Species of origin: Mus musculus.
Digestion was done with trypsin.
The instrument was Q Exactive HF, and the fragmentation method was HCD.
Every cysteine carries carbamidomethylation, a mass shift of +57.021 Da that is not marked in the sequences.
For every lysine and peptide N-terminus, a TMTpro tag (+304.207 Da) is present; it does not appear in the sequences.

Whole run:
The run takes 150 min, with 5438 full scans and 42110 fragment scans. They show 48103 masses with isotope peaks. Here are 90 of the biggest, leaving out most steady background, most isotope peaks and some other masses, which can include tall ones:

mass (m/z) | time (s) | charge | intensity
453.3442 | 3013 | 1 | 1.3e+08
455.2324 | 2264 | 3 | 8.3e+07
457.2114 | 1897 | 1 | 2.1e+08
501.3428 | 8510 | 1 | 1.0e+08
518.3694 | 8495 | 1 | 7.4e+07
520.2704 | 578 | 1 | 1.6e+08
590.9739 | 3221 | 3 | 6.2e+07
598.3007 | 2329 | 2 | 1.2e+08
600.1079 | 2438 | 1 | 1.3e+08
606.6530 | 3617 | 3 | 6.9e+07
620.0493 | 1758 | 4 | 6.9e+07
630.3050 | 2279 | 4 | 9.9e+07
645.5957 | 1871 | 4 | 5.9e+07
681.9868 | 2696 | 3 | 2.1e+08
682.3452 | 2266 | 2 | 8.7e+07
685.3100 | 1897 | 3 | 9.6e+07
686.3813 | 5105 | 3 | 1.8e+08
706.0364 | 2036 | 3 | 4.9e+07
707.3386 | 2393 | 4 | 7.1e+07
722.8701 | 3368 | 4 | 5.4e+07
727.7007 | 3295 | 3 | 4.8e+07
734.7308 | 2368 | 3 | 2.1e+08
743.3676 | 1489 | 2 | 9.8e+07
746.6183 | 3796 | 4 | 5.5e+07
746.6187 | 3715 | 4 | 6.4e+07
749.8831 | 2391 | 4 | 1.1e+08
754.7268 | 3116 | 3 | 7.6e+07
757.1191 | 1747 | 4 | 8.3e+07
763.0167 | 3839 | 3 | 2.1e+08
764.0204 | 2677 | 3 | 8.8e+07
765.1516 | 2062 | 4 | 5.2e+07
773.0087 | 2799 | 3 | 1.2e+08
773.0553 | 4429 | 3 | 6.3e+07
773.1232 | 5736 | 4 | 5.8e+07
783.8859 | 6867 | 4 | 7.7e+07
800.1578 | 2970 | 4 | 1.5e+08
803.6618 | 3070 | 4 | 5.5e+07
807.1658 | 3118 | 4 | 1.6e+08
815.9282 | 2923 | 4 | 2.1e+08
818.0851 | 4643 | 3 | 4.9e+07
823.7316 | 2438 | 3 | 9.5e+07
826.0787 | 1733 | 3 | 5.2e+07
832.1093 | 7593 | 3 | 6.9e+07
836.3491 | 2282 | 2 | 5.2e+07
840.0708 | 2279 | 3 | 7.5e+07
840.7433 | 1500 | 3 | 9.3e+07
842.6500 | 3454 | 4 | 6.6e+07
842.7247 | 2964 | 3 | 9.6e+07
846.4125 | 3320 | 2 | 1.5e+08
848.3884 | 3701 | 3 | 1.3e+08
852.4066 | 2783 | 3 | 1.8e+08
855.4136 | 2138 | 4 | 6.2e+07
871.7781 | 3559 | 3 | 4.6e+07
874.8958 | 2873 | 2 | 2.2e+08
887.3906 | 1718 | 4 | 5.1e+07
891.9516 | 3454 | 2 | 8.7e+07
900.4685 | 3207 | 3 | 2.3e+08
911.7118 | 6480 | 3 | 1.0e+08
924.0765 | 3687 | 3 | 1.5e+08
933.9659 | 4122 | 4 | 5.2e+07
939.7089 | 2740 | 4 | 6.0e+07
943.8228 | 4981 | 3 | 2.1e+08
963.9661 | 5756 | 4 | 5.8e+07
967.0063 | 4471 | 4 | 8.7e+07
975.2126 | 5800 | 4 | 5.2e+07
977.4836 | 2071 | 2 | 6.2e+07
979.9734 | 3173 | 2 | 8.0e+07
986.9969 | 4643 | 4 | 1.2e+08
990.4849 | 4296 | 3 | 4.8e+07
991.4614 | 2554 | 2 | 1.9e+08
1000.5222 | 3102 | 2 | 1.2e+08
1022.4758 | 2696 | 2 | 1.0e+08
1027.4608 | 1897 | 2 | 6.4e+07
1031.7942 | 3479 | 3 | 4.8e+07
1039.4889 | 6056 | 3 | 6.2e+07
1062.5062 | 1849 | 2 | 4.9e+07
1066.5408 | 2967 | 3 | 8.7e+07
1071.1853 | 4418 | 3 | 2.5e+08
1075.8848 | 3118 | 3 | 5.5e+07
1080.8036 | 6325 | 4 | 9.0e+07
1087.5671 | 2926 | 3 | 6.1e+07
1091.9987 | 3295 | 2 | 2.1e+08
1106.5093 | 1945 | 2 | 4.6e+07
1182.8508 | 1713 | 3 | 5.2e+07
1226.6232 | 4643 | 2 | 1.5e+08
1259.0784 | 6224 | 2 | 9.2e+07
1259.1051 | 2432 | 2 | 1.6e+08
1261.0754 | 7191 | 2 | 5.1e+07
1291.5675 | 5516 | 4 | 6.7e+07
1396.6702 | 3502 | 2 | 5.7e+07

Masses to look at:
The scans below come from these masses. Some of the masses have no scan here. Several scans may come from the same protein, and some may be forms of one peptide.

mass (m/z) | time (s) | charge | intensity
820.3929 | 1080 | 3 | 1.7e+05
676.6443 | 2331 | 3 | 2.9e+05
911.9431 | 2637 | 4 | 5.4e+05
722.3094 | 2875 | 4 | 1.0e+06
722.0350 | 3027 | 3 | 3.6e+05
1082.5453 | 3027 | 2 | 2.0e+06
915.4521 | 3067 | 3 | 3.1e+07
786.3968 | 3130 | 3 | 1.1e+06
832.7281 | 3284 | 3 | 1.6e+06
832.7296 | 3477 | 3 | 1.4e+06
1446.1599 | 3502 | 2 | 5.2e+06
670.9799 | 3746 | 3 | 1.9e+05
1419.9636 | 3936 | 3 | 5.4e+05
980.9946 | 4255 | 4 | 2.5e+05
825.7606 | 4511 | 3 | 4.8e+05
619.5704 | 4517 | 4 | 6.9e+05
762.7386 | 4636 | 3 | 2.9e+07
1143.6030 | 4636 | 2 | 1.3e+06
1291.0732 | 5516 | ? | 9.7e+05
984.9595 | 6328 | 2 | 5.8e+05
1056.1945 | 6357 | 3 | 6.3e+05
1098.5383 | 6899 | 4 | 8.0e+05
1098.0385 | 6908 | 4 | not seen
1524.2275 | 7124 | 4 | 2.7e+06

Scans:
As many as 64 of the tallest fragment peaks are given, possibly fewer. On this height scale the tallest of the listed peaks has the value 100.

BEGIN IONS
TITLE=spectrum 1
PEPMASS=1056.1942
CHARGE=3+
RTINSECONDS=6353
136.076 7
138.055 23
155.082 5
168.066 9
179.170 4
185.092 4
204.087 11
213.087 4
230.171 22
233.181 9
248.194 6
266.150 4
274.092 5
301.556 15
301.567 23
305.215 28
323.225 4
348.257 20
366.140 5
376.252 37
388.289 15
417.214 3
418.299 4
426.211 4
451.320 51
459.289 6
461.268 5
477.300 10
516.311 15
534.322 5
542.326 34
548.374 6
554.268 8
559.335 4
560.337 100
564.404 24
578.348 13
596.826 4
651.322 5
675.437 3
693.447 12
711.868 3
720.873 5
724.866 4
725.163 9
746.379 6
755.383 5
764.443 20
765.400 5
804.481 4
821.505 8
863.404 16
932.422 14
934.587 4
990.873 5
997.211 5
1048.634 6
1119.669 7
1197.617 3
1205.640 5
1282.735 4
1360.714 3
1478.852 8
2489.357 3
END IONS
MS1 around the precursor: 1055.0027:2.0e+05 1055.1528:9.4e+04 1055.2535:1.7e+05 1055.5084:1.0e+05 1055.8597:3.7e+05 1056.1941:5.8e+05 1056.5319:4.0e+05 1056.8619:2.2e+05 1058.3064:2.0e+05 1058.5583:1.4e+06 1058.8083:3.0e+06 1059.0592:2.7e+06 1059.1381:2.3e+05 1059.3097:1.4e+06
Hits: unidentified

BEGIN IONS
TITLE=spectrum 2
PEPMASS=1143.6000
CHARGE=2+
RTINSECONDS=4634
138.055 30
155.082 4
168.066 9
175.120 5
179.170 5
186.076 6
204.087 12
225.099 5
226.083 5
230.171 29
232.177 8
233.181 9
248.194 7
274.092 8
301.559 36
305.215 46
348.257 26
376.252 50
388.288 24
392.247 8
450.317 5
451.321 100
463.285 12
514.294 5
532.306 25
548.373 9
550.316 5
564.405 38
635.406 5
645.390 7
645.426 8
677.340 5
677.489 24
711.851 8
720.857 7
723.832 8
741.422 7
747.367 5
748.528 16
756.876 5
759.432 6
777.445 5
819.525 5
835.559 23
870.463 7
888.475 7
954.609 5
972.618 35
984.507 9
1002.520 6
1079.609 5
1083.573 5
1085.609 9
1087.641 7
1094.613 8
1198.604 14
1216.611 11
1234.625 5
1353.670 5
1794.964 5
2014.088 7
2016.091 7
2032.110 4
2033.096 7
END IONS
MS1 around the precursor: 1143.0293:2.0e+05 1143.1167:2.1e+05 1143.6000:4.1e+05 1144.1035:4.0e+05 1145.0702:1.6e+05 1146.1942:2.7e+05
Hits: {"ASS[Phospho]LNENVDHSALLK": "98%"}
Protein: Neurabin-2 (Ppp1r9b, Q6R891)
Fragment matches: y1 +K at 451.321, y2 +L at 564.405, y3 +L at 677.489, y4 +A at 748.528, y5 +S at 835.559, y6 +H at 972.618, y7 +D at 1087.641, b1 +A at 376.252, b2 +S at 463.285, y6-H2O at 954.609, b3-H3PO4 at 532.306, b4-H3PO4 at 645.390, b5-H3PO4 at 759.432, b6-H3PO4 at 888.475, b7-H3PO4 at 1002.520, b9-H3PO4 at 1216.611, b10-H3PO4 at 1353.670, b10-H3PO4 2+ at 677.340, b11-H3PO4 2+ at 720.857, a1 at 348.257, precursor-H3PO4 2+ at 1094.613, internal-HS at 225.099, whole tag at 305.215

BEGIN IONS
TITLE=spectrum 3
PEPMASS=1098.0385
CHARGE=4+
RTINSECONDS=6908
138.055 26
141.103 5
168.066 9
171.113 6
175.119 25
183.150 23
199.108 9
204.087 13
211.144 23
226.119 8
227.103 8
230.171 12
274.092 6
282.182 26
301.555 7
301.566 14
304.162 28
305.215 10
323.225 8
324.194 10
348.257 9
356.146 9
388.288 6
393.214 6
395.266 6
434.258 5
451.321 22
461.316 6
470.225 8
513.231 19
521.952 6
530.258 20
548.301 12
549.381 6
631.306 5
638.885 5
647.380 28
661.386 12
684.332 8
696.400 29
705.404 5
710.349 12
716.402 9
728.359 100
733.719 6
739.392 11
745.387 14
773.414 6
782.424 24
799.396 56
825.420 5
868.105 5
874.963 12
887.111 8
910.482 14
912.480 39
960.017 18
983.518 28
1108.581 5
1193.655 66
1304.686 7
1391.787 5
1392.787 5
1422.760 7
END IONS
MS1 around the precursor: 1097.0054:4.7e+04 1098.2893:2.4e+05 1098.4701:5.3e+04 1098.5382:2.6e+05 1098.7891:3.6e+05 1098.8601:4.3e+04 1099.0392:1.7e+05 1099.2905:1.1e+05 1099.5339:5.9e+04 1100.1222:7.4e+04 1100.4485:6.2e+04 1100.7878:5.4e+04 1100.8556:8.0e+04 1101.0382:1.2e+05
Hits: {"RADS[Phospho]KQNGDANAVLS[Phospho]DEEGAGLTQPLALAPTPEER": "85%"}
Protein: Voltage-gated potassium channel KCNC4 (Kcnc4, Q8R1C0)
Fragment matches: y1 +R at 175.119, y2 +E at 304.162, y4 +PE at 530.258, y5 +T at 631.306, y6 +P at 728.359, y7 +A at 799.396, y8 +L at 912.480, y9 +A at 983.518, y11 +PL at 1193.655, y13 +TQ at 1422.760, b1 +R at 461.316, b3 +AD at 647.380, b3 2+ at 324.194, b8 2+ at 773.414, y4-NH3 at 513.231, y6-H2O at 710.349, y12-NH3 at 1304.686, b4-H3PO4 at 716.402, b6-H3PO4 2+ at 638.885, internal-AV at 171.113, internal-PL-CO at 183.150, internal-PT at 199.108, internal-PL at 211.144, internal-QP at 226.119, internal-PE at 227.103, internal-PLA at 282.182, internal-PEE at 356.146, internal-PLAL at 395.266, whole tag at 305.215

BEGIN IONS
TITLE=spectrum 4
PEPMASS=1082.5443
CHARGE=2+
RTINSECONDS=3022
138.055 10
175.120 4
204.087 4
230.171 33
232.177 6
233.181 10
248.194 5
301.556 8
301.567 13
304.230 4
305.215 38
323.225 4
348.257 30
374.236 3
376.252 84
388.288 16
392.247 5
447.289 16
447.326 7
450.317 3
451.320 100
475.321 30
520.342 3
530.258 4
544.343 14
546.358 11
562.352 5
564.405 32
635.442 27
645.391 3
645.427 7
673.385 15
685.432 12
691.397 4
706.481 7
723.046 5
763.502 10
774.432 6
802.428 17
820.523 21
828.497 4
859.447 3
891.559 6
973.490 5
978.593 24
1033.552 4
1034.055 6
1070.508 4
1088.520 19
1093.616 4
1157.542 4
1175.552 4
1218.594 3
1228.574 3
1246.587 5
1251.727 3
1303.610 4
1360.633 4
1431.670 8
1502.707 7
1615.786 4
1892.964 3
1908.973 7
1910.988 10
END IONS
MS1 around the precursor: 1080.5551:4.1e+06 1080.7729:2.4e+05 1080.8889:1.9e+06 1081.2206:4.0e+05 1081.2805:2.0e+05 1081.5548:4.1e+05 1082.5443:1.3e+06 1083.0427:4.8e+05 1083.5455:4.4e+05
Hits: {"AVS[Phospho]EEGNDSAGGAALK": "99%"}
Protein: Phosphodiesterase (Pde4d, E9PVU7)
Fragment matches: y1 +K at 451.320, y2 +L at 564.405, y3 +A at 635.442, y4 +A at 706.481, y5 +G at 763.502, y6 +G at 820.523, y7 +A at 891.559, y8 +S at 978.593, y9 +D at 1093.616, b1 +A at 376.252, b2 +V at 475.321, b3-H3PO4 at 544.343, b4-H3PO4 at 673.385, b5-H3PO4 at 802.428, b6-H3PO4 at 859.447, b7-H3PO4 at 973.490, b8-H3PO4 at 1088.520, b9-H3PO4 at 1175.552, b10-H3PO4 at 1246.587, b11-H3PO4 at 1303.610, b12-H3PO4 at 1360.633, b13-H3PO4 at 1431.670, b14-H3PO4 at 1502.707, b15-H3PO4 at 1615.786, a1 at 348.257, a2 at 447.326, precursor-H3PO4 2+ at 1033.552, whole tag at 305.215, precursor-H3PO4 2+ isotope at 1034.055

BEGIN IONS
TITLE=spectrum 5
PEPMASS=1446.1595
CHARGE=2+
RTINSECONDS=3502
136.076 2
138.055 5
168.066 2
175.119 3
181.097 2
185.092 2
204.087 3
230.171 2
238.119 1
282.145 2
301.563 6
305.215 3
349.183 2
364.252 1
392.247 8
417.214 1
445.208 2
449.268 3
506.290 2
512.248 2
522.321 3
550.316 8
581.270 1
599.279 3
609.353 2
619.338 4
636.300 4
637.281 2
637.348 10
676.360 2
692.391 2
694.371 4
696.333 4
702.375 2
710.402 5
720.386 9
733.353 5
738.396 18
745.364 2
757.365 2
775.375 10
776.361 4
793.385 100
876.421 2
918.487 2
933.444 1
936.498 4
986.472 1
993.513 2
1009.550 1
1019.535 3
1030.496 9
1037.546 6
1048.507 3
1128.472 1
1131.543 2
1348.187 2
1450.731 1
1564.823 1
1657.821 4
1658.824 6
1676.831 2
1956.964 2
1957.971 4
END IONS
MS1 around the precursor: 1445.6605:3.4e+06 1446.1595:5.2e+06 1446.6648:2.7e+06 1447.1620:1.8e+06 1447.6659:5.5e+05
Hits: unknown

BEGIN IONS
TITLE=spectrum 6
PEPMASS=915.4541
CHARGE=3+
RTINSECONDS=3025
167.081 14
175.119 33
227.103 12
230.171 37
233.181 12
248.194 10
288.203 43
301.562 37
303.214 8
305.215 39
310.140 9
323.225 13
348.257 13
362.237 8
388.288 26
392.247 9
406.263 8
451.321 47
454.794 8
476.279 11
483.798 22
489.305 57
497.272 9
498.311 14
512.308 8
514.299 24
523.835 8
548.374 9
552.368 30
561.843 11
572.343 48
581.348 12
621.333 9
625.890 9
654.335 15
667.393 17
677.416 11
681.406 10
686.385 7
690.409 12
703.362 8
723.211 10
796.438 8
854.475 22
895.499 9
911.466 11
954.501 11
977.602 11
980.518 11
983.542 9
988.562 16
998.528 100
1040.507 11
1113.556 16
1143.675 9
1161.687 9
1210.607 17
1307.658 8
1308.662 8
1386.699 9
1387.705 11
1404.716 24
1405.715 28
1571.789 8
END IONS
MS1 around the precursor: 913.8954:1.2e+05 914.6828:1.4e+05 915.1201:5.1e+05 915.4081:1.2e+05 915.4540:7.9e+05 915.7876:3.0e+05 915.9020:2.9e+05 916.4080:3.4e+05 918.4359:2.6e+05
Hits: {"M[Oxidation]TCSLLPSEQSSGAS[Phospho]FLPK": "20%", "M[Oxidation]TCSLLPSEQS[Phospho]SGASFLPK": "10%", "M[Oxidation]TCSLLPSEQSS[Phospho]GASFLPK": "10%"}
The peaks do not settle the modification site.
Protein: S100P-binding protein (S100pbp, Q9D5K4), if the peptide is right
Fragment matches under the best match: y1 +K at 451.321, y2 +P at 548.374, y10 at 1405.715, y10 2+ at 703.362, b8 at 1210.607, y10-H2O at 1387.705, whole tag at 305.215

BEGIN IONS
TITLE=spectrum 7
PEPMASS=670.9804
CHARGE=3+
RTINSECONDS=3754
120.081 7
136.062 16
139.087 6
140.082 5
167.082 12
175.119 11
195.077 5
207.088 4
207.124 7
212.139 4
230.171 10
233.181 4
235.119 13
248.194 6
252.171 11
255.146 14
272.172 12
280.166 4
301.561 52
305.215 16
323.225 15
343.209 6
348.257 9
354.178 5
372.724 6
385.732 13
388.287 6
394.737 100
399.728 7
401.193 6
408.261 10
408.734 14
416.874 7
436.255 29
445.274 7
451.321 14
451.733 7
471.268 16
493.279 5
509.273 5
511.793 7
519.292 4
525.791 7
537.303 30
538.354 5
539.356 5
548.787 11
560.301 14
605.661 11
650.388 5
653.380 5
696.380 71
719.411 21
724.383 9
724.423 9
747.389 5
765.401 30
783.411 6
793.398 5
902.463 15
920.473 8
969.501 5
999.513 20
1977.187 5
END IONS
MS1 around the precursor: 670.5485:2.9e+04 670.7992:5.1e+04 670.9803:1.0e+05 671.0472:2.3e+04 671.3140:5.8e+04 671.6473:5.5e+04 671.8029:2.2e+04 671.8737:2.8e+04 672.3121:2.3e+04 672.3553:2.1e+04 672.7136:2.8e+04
Hits: {"MTLS[Phospho]PPHS[Phospho]PQGAAPR": "99%"}
Protein: Isoform 2 of Transcriptional-regulating factor 1 (Trerf1, Q8BXJ2-2)
Fragment matches: y1 +R at 175.119, y2 +P at 272.172, y3 +A at 343.209, y5 +GA at 471.268, y7 +PQ at 696.380, b1 +M at 436.255, b2 +T at 537.303, b3 +L at 650.388, y2-NH3 at 255.146, y8-H3PO4 at 765.401, y9-H3PO4 at 902.463, y9-H3PO4 2+ at 451.733, y10-H3PO4 at 999.513, y11-H3PO4 2+ at 548.787, b2-H2O at 519.292, b4-H3PO4 at 719.411, b7-H3PO4 2+ at 525.791, a1 at 408.261, internal-PQGA at 354.178, whole tag at 305.215

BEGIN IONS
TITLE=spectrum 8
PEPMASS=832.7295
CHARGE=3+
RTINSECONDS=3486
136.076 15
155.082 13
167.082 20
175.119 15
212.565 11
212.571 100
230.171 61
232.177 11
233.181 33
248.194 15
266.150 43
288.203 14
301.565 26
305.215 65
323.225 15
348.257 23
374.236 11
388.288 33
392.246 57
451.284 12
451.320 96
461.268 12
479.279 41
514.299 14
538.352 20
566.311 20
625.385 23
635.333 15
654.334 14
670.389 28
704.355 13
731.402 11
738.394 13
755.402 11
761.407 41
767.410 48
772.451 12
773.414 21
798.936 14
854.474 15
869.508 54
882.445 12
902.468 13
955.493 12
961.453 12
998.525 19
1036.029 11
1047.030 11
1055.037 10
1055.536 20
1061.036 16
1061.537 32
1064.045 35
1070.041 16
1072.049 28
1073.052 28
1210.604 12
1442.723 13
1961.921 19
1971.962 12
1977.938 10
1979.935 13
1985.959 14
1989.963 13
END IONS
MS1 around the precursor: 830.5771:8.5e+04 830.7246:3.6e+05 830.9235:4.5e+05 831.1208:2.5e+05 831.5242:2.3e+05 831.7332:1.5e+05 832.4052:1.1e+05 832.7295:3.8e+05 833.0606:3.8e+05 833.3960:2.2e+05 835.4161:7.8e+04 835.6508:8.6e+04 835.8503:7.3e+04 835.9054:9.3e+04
Hits: {"SSSS[Phospho]S[Phospho]QESLNRPFSSK": "90%"}
Protein: CLIP-associating protein 2 (Clasp2, Q8BRT1)
Fragment matches: y1 +K at 451.320, y2 +S at 538.352, y3 +S at 625.385, y4 +F at 772.451, y5 +P at 869.508, y9 2+ at 670.389, y11 2+ +QE at 798.936, y12 2+ +S[Phospho] at 882.445, b1 +S at 392.246, b2 +S at 479.279, b3 +S at 566.311, b2-H2O at 461.268, b4-H3PO4 at 635.333, a2 at 451.284, whole tag at 305.215

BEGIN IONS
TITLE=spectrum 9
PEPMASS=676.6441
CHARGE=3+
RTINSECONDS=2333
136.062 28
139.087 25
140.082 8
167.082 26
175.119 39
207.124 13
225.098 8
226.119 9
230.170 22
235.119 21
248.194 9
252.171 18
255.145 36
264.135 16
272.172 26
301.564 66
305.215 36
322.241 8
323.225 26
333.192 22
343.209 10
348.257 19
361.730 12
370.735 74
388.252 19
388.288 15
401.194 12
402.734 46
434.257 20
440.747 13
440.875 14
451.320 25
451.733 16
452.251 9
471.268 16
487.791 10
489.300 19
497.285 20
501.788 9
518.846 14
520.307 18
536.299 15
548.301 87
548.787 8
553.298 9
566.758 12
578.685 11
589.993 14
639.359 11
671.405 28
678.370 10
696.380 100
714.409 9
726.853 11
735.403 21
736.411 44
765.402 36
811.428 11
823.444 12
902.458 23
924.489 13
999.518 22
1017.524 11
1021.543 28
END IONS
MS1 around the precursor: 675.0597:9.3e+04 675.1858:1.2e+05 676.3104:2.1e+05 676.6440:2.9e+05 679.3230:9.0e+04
Hits: {"M[Oxidation]TLS[Phospho]PPHS[Phospho]PQGAAPR with an M+1 precursor": "80%"}
Protein: Isoform 2 of Transcriptional-regulating factor 1 (Trerf1, Q8BXJ2-2), if the peptide is right
Fragment matches: y1 +R at 175.119, y2 +P at 272.172, y3 +A at 343.209, y5 +GA at 471.268, y7 +PQ at 696.380, b1 +M[Oxidation] at 452.251, b2 +T at 553.298, y2-NH3 at 255.145, y8-H3PO4 at 765.402, y9-H3PO4 at 902.458, y9-H3PO4 2+ at 451.733, y10-H3PO4 at 999.518, y11-H3PO4 2+ at 548.787, b2-CH4SO at 489.300, b4-H3PO4 at 735.403, whole tag at 305.215, b4-H3PO4 isotope at 736.411

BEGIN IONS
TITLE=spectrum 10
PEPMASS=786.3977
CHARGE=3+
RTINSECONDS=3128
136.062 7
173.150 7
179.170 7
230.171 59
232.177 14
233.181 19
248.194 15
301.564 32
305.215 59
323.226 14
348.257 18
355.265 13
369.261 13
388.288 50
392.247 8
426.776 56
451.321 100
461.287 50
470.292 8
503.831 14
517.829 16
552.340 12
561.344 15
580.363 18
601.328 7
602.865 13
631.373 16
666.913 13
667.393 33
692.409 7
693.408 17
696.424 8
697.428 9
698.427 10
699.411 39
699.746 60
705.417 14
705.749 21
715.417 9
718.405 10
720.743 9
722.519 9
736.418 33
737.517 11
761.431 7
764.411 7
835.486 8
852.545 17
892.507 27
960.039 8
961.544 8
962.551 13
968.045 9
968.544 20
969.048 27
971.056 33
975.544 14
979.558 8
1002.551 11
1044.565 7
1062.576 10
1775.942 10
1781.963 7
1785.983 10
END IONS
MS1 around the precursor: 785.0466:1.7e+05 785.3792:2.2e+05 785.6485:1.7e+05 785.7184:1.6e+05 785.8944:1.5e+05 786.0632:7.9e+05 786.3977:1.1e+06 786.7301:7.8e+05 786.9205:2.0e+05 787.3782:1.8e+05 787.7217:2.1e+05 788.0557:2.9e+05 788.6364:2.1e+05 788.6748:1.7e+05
Hits: {"KDS[Phospho]LSM[Oxidation]GVS[Phospho]SEK with an M+1 precursor": "90%", "KDSLS[Phospho]M[Oxidation]GVS[Phospho]SEK with an M+1 precursor": "10%"}
The peaks do not settle the modification site.
Protein: Autophagy-related protein 2 homolog B (Atg2b, Q80XK6)
Fragment matches under the best match: y1 +K at 451.321, y2 +E at 580.363, y3 +S at 667.393, b1 +K at 737.517, b1 2+ at 369.261, b2 +D at 852.545, b2 2+ at 426.776, y4-H3PO4 at 736.418, y5-H3PO4 at 835.486, y6-H3PO4 at 892.507, b3-H3PO4 2+ at 461.287, b4-H3PO4 2+ at 517.829, b5-H3PO4 2+ at 561.344, b5-H2O 2+ at 601.328, whole tag at 305.215

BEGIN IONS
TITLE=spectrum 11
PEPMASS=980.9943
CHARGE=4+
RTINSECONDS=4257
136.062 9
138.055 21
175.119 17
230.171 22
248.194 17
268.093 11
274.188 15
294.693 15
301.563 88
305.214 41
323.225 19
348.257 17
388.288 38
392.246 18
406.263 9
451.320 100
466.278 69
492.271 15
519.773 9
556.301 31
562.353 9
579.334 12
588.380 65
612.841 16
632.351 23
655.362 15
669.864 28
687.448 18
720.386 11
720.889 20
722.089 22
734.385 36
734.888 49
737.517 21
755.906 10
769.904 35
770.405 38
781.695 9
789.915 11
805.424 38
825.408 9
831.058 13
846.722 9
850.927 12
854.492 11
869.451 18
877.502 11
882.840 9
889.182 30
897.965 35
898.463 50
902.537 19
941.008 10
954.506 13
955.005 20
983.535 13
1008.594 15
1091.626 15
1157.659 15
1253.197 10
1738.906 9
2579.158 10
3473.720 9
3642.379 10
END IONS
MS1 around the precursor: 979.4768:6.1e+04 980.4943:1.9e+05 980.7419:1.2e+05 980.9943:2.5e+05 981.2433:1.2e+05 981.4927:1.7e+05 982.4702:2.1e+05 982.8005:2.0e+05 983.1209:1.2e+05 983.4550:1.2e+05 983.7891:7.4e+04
Hits: {"RQQHEQLNEAAQGILTGPGDM[Oxidation]S[Phospho]PSASQVHK with an M+2 precursor": "75%", "RQQHEQLNEAAQGILT[Phospho]GPGDM[Oxidation]SPSASQVHK with an M+2 precursor": "25%"}
The peaks do not settle the modification site.
Protein: Microtubule-actin cross-linking factor 1, isoforms 1/2/3/4 (Macf1, Q9QXZ0)
Fragment matches under the best match: y1 +K at 451.320, y2 +H at 588.380, y2 2+ at 294.693, y3 +V at 687.448, y5 +SQ at 902.537, y8 +PSA at 1157.659, y8 2+ at 579.334, b4 at 854.492, b5 +E at 983.535, b5 2+ at 492.271, b6 2+ +Q at 556.301, b7 2+ +L at 612.841, b8 2+ +N at 669.864, b9 2+ +E at 734.385, b10 2+ +A at 769.904, b11 2+ +A at 805.424, b12 2+ +Q at 869.451, b13 2+ +G at 897.965, b14 2+ +I at 954.506, whole tag at 305.214, b9 2+ isotope at 734.888, b10 2+ isotope at 770.405, b13 2+ isotope at 898.463, b14 2+ isotope at 955.005

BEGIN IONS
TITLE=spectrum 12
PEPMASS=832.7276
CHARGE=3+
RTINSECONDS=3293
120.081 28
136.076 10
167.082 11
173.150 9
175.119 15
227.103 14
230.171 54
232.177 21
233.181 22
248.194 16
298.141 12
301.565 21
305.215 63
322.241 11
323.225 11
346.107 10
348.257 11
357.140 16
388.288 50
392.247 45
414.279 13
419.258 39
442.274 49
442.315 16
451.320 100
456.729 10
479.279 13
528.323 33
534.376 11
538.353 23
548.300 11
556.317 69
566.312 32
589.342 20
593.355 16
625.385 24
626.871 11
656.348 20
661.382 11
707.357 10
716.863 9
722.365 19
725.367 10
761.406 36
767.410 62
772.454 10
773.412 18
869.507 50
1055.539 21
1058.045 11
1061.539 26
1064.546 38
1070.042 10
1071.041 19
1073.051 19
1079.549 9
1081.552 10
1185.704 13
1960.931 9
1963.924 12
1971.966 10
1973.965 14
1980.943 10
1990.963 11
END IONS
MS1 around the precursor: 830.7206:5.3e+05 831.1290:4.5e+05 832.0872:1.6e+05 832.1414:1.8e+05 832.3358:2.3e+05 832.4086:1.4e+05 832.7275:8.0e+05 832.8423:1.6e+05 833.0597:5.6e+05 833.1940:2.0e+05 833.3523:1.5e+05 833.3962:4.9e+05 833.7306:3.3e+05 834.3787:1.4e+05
Hits: {"SSSS[Phospho]SQES[Phospho]LNRPFSSK": "50%", "SSSSS[Phospho]QES[Phospho]LNRPFSSK": "45%"}
The peaks do not settle the modification site.
Protein: CLIP-associating protein 2 (Clasp2, Q8BRT1)
Fragment matches under the best match: y1 +K at 451.320, y2 +S at 538.353, y3 +S at 625.385, y4 +F at 772.454, y5 +P at 869.507, y8 2+ +LNR at 626.871, b1 +S at 392.247, b2 +S at 479.279, b3 +S at 566.312, y9-H3PO4 2+ at 661.382, b3-H2O at 548.300, b5-H3PO4 at 722.365, imm F at 120.081, whole tag at 305.215

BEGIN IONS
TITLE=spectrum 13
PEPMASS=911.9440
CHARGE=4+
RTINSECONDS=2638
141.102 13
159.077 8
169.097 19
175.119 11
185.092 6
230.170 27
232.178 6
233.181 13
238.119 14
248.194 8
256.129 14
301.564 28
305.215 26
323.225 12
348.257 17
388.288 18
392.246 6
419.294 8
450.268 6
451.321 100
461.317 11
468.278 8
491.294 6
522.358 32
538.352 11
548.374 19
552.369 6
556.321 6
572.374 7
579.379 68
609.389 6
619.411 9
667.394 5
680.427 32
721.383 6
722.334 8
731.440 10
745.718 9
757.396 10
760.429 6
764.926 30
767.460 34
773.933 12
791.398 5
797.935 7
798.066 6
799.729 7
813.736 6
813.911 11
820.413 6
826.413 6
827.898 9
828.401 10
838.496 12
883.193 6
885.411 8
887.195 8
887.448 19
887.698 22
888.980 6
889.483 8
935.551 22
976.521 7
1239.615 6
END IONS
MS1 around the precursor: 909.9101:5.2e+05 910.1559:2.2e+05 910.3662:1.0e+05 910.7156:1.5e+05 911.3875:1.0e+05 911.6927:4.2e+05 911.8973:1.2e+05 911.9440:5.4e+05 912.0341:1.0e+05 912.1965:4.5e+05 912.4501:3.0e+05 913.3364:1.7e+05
Hits: {"RPTPAFHSSRTSLAGDTS[Phospho]NSSS[Phospho]PASTGAK with an M+1 precursor": "10%", "RPTPAFHSSRTSLAGDTSNS[Phospho]SS[Phospho]PASTGAK with an M+1 precursor": "10%", "RPTPAFHSSRTSLAGDTSNSS[Phospho]S[Phospho]PASTGAK with an M+1 precursor": "10%", "RPTPAFHSSRTSLAGDT[Phospho]SNSSS[Phospho]PASTGAK with an M+1 precursor": "5%"}
The peaks do not settle the modification site.
Protein: Microtubule-actin cross-linking factor 1, isoforms 1/2/3/4 (Macf1, Q9QXZ0), if the peptide is right
Fragment matches under the best match: y1 +K at 451.321, y2 +A at 522.358, y3 +G at 579.379, y4 +T at 680.427, y5 +S at 767.460, y6 +A at 838.496, y7 +P at 935.551, y7 2+ at 468.278, b1 +R at 461.317, b7 2+ at 556.321, precursor-H3PO4 4+ at 887.195, internal-PAS-H2O at 238.119, internal-PAS at 256.129, whole tag at 305.215, precursor-H3PO4 4+ isotope at 887.448, precursor-H3PO4 4+ 2nd isotope at 887.698

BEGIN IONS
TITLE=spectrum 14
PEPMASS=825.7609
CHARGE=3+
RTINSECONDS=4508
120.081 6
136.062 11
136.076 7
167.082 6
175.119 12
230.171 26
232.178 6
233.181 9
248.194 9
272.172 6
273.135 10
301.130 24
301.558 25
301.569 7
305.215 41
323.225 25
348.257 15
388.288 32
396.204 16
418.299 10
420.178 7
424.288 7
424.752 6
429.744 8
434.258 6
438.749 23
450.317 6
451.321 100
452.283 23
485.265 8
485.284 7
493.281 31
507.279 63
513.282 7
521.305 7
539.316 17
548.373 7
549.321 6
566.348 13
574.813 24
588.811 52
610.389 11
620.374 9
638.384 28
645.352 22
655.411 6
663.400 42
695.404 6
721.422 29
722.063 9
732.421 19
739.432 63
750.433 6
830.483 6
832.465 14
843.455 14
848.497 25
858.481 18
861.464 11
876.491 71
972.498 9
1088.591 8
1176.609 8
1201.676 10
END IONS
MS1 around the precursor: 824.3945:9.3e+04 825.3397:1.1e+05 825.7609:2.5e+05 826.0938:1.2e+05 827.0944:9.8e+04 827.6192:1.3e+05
Hits: {"FSVTHHYLVQES[Phospho]PDK": "99%"}
Protein: Rab3 GTPase-activating protein catalytic subunit (Rab3gap1, Q80UJ7)
Fragment matches: y1 +K at 451.321, y2 +D at 566.348, y3 +P at 663.400, b1 +F at 452.283, b2 +S at 539.316, b3 +V at 638.384, b4 +T at 739.432, b5 +H at 876.491, b5 2+ at 438.749, b6 2+ +H at 507.279, b7 +Y at 1176.609, b7 2+ at 588.811, b8 2+ +L at 645.352, y2-NH3 at 549.321, y4-H3PO4 at 732.421, y5-H3PO4 at 861.464, y7-H3PO4 at 1088.591, y8-H3PO4 at 1201.676, b2-H2O at 521.305, b3-H2O at 620.374, b4-H2O at 721.422, b5-H2O at 858.481, b5-H2O 2+ at 429.744, a1 at 424.288, a3 at 610.389, a5 at 848.497, internal-HY-CO at 273.135, internal-HY at 301.130, internal-HYLV at 513.282, imm F at 120.081, imm Y at 136.076, whole tag at 305.215

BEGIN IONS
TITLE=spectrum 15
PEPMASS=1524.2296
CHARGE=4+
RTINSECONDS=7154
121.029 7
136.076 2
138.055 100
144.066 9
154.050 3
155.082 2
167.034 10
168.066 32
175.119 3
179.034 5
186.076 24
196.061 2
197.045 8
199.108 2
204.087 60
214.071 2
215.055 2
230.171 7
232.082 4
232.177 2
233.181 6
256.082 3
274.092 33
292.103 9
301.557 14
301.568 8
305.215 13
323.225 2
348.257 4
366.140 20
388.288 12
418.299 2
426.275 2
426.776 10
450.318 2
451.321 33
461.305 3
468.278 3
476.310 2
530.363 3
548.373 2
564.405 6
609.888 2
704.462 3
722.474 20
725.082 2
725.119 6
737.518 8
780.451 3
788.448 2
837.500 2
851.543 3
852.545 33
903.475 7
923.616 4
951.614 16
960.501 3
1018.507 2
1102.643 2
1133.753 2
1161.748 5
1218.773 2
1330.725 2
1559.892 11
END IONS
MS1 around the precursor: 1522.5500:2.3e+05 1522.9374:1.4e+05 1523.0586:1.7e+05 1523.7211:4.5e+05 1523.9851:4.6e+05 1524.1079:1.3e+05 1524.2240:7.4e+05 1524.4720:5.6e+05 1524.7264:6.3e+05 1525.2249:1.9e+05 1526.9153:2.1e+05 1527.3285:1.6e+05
Hits: not identified

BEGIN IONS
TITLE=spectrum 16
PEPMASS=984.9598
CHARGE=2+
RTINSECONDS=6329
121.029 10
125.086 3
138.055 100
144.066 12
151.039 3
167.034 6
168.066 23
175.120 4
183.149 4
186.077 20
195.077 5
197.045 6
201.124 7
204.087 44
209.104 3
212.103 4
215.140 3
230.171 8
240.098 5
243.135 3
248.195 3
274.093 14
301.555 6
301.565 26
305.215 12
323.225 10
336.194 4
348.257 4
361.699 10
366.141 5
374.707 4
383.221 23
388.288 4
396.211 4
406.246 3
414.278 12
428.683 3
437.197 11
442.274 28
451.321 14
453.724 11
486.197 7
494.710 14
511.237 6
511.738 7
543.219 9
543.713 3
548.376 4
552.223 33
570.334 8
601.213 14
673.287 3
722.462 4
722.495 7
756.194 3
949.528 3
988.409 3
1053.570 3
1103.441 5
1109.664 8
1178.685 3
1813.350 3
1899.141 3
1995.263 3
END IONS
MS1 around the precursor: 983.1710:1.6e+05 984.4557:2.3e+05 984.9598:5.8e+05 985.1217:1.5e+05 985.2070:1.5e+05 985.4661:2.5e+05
Hits: no confident match

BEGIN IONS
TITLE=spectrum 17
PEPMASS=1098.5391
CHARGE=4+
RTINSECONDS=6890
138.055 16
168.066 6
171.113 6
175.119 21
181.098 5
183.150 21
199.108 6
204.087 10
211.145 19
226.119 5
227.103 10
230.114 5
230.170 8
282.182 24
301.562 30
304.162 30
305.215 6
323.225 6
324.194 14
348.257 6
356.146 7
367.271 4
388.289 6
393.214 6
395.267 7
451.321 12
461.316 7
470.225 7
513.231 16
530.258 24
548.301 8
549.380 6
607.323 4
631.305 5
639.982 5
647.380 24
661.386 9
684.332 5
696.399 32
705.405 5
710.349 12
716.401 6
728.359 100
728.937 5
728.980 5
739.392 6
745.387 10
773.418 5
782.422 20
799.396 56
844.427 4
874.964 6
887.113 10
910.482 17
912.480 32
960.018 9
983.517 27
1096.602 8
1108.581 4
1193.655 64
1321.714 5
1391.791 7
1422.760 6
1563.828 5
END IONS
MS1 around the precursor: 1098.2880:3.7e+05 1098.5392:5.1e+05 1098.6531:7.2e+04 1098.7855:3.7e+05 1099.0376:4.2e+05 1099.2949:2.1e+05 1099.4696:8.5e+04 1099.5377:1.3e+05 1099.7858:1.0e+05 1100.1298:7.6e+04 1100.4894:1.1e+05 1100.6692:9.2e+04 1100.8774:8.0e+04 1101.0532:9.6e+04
Hits: {"RADS[Phospho]KQN[Deamidated]GDANAVLS[Phospho]DEEGAGLTQPLALAPTPEER with an M+1 precursor": "90%"}
Protein: Voltage-gated potassium channel KCNC4 (Kcnc4, Q8R1C0)
Fragment matches: y1 +R at 175.119, y2 +E at 304.162, y4 +PE at 530.258, y5 +T at 631.305, y6 +P at 728.359, y7 +A at 799.396, y8 +L at 912.480, y9 +A at 983.517, y10 +L at 1096.602, y11 +P at 1193.655, y12 +Q at 1321.714, y13 +T at 1422.760, b1 +R at 461.316, b3 +AD at 647.380, b3 2+ at 324.194, b7 2+ at 745.387, b12 3+ at 639.982, y4-NH3 at 513.231, y6-H2O at 710.349, b4-H3PO4 at 716.401, b7-H3PO4 at 1391.791, b7-H3PO4 2+ at 696.399, b9-H3PO4 at 1563.828, b9-H3PO4 2+ at 782.422, b11-H3PO4 2+ at 874.964, b12-H3PO4 2+ at 910.482, b13-H3PO4 2+ at 960.018, internal-AV at 171.113, internal-PT-H2O at 181.098, internal-PL-CO at 183.150, internal-PT at 199.108, internal-PL at 211.145, internal-QP at 226.119, internal-PE at 227.103, internal-TQ at 230.114, internal-PLA at 282.182, internal-PEE at 356.146, internal-PLAL at 395.267, whole tag at 305.215

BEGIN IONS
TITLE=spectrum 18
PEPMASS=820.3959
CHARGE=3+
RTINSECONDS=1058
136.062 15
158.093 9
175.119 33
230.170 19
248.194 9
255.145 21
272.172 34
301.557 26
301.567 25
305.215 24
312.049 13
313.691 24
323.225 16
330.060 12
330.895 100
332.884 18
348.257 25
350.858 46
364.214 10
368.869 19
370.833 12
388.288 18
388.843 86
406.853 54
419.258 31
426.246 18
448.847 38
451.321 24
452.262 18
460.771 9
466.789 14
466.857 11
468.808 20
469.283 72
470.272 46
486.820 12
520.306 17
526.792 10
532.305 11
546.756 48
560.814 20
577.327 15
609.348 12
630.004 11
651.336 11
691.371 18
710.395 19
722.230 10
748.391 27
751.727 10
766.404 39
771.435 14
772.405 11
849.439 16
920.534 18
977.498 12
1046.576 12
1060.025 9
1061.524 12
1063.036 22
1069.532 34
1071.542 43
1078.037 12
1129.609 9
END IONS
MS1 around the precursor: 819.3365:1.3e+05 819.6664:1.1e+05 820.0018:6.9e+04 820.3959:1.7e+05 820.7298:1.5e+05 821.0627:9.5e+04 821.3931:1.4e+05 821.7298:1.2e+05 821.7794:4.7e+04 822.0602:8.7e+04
Hits: {"NTGNGTQSSM[Oxidation]GS[Phospho]PLTRPTPR": "95%"}
Protein: CLIP-associating protein 2 (Clasp2, Q8BRT1)
Fragment matches: y1 +R at 175.119, y2 +P at 272.172, y4 +PT at 470.272, y5 2+ +R at 313.691, y6 2+ +T at 364.214, y8 2+ +PL at 469.283, b1 +N at 419.258, b2 +T at 520.306, b3 +G at 577.327, b4 +N at 691.371, b5 +G at 748.391, b6 +T at 849.439, b7 +Q at 977.498, y1-NH3 at 158.093, y2-NH3 at 255.145, y4-H2O at 452.262, y5-NH3 at 609.348, y6-NH3 at 710.395, y8-NH3 at 920.534, y8-NH3 2+ at 460.771, y10-H3PO4 2+ at 532.305, whole tag at 305.215

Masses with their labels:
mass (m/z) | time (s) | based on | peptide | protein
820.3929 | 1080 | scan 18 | NTGNGTQSSM[Oxidation]GS[Phospho]PLTRPTPR | Clasp2
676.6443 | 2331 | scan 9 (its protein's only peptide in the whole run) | M[Oxidation]TLS[Phospho]PPHS[Phospho]PQGAAPR with an M+1 precursor (uncertain) | Trerf1, if the peptide is right (rests on one peptide)
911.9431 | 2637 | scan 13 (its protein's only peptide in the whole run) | RPTPAFHSSRTSLAGDTS[Phospho]NSSS[Phospho]PASTGAK with an M+1 precursor (only a guess) | Macf1, if the peptide is right (rests on one peptide)
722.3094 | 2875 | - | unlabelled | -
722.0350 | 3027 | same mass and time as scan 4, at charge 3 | AVS[Phospho]EEGNDSAGGAALK | Pde4d
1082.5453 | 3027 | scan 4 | AVS[Phospho]EEGNDSAGGAALK | Pde4d
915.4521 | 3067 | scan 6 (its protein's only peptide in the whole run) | M[Oxidation]TCSLLPSEQSSGAS[Phospho]FLPK (only a guess) | S100pbp, if the peptide is right (rests on one peptide)
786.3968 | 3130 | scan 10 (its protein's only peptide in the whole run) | KDS[Phospho]LSM[Oxidation]GVS[Phospho]SEK with an M+1 precursor (site uncertain) | Atg2b (rests on one peptide)
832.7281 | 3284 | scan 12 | SSSS[Phospho]SQES[Phospho]LNRPFSSK (site uncertain) | Clasp2
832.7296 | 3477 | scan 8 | SSSS[Phospho]S[Phospho]QESLNRPFSSK | Clasp2
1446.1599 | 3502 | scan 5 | unlabelled | -
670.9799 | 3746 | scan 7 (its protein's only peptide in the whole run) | MTLS[Phospho]PPHS[Phospho]PQGAAPR | Trerf1 (rests on one peptide)
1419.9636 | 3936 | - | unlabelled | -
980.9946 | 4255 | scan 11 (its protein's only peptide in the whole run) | RQQHEQLNEAAQGILTGPGDM[Oxidation]S[Phospho]PSASQVHK with an M+2 precursor (site uncertain) | Macf1 (rests on one peptide)
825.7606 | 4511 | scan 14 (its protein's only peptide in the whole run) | FSVTHHYLVQES[Phospho]PDK | Rab3gap1 (rests on one peptide)
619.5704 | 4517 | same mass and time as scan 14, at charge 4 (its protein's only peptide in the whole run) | FSVTHHYLVQES[Phospho]PDK | Rab3gap1 (rests on one peptide)
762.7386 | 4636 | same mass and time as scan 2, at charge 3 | ASS[Phospho]LNENVDHSALLK | Ppp1r9b
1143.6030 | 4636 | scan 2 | ASS[Phospho]LNENVDHSALLK | Ppp1r9b
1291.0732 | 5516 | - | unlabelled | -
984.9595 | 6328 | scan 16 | unlabelled | -
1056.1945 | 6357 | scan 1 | unlabelled | -
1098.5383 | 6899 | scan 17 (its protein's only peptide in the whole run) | RADS[Phospho]KQN[Deamidated]GDANAVLS[Phospho]DEEGAGLTQPLALAPTPEER with an M+1 precursor | Kcnc4 (rests on one peptide)
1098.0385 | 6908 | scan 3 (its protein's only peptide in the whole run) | RADS[Phospho]KQNGDANAVLS[Phospho]DEEGAGLTQPLALAPTPEER | Kcnc4 (rests on one peptide)
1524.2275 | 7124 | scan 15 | unlabelled | -

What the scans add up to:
- Scans 8, 12 and 18: 2 peptides of CLIP-associating protein 2 (Clasp2, Q8BRT1). These scans cover residues 329-344 and 873-892 of its 1286 residues.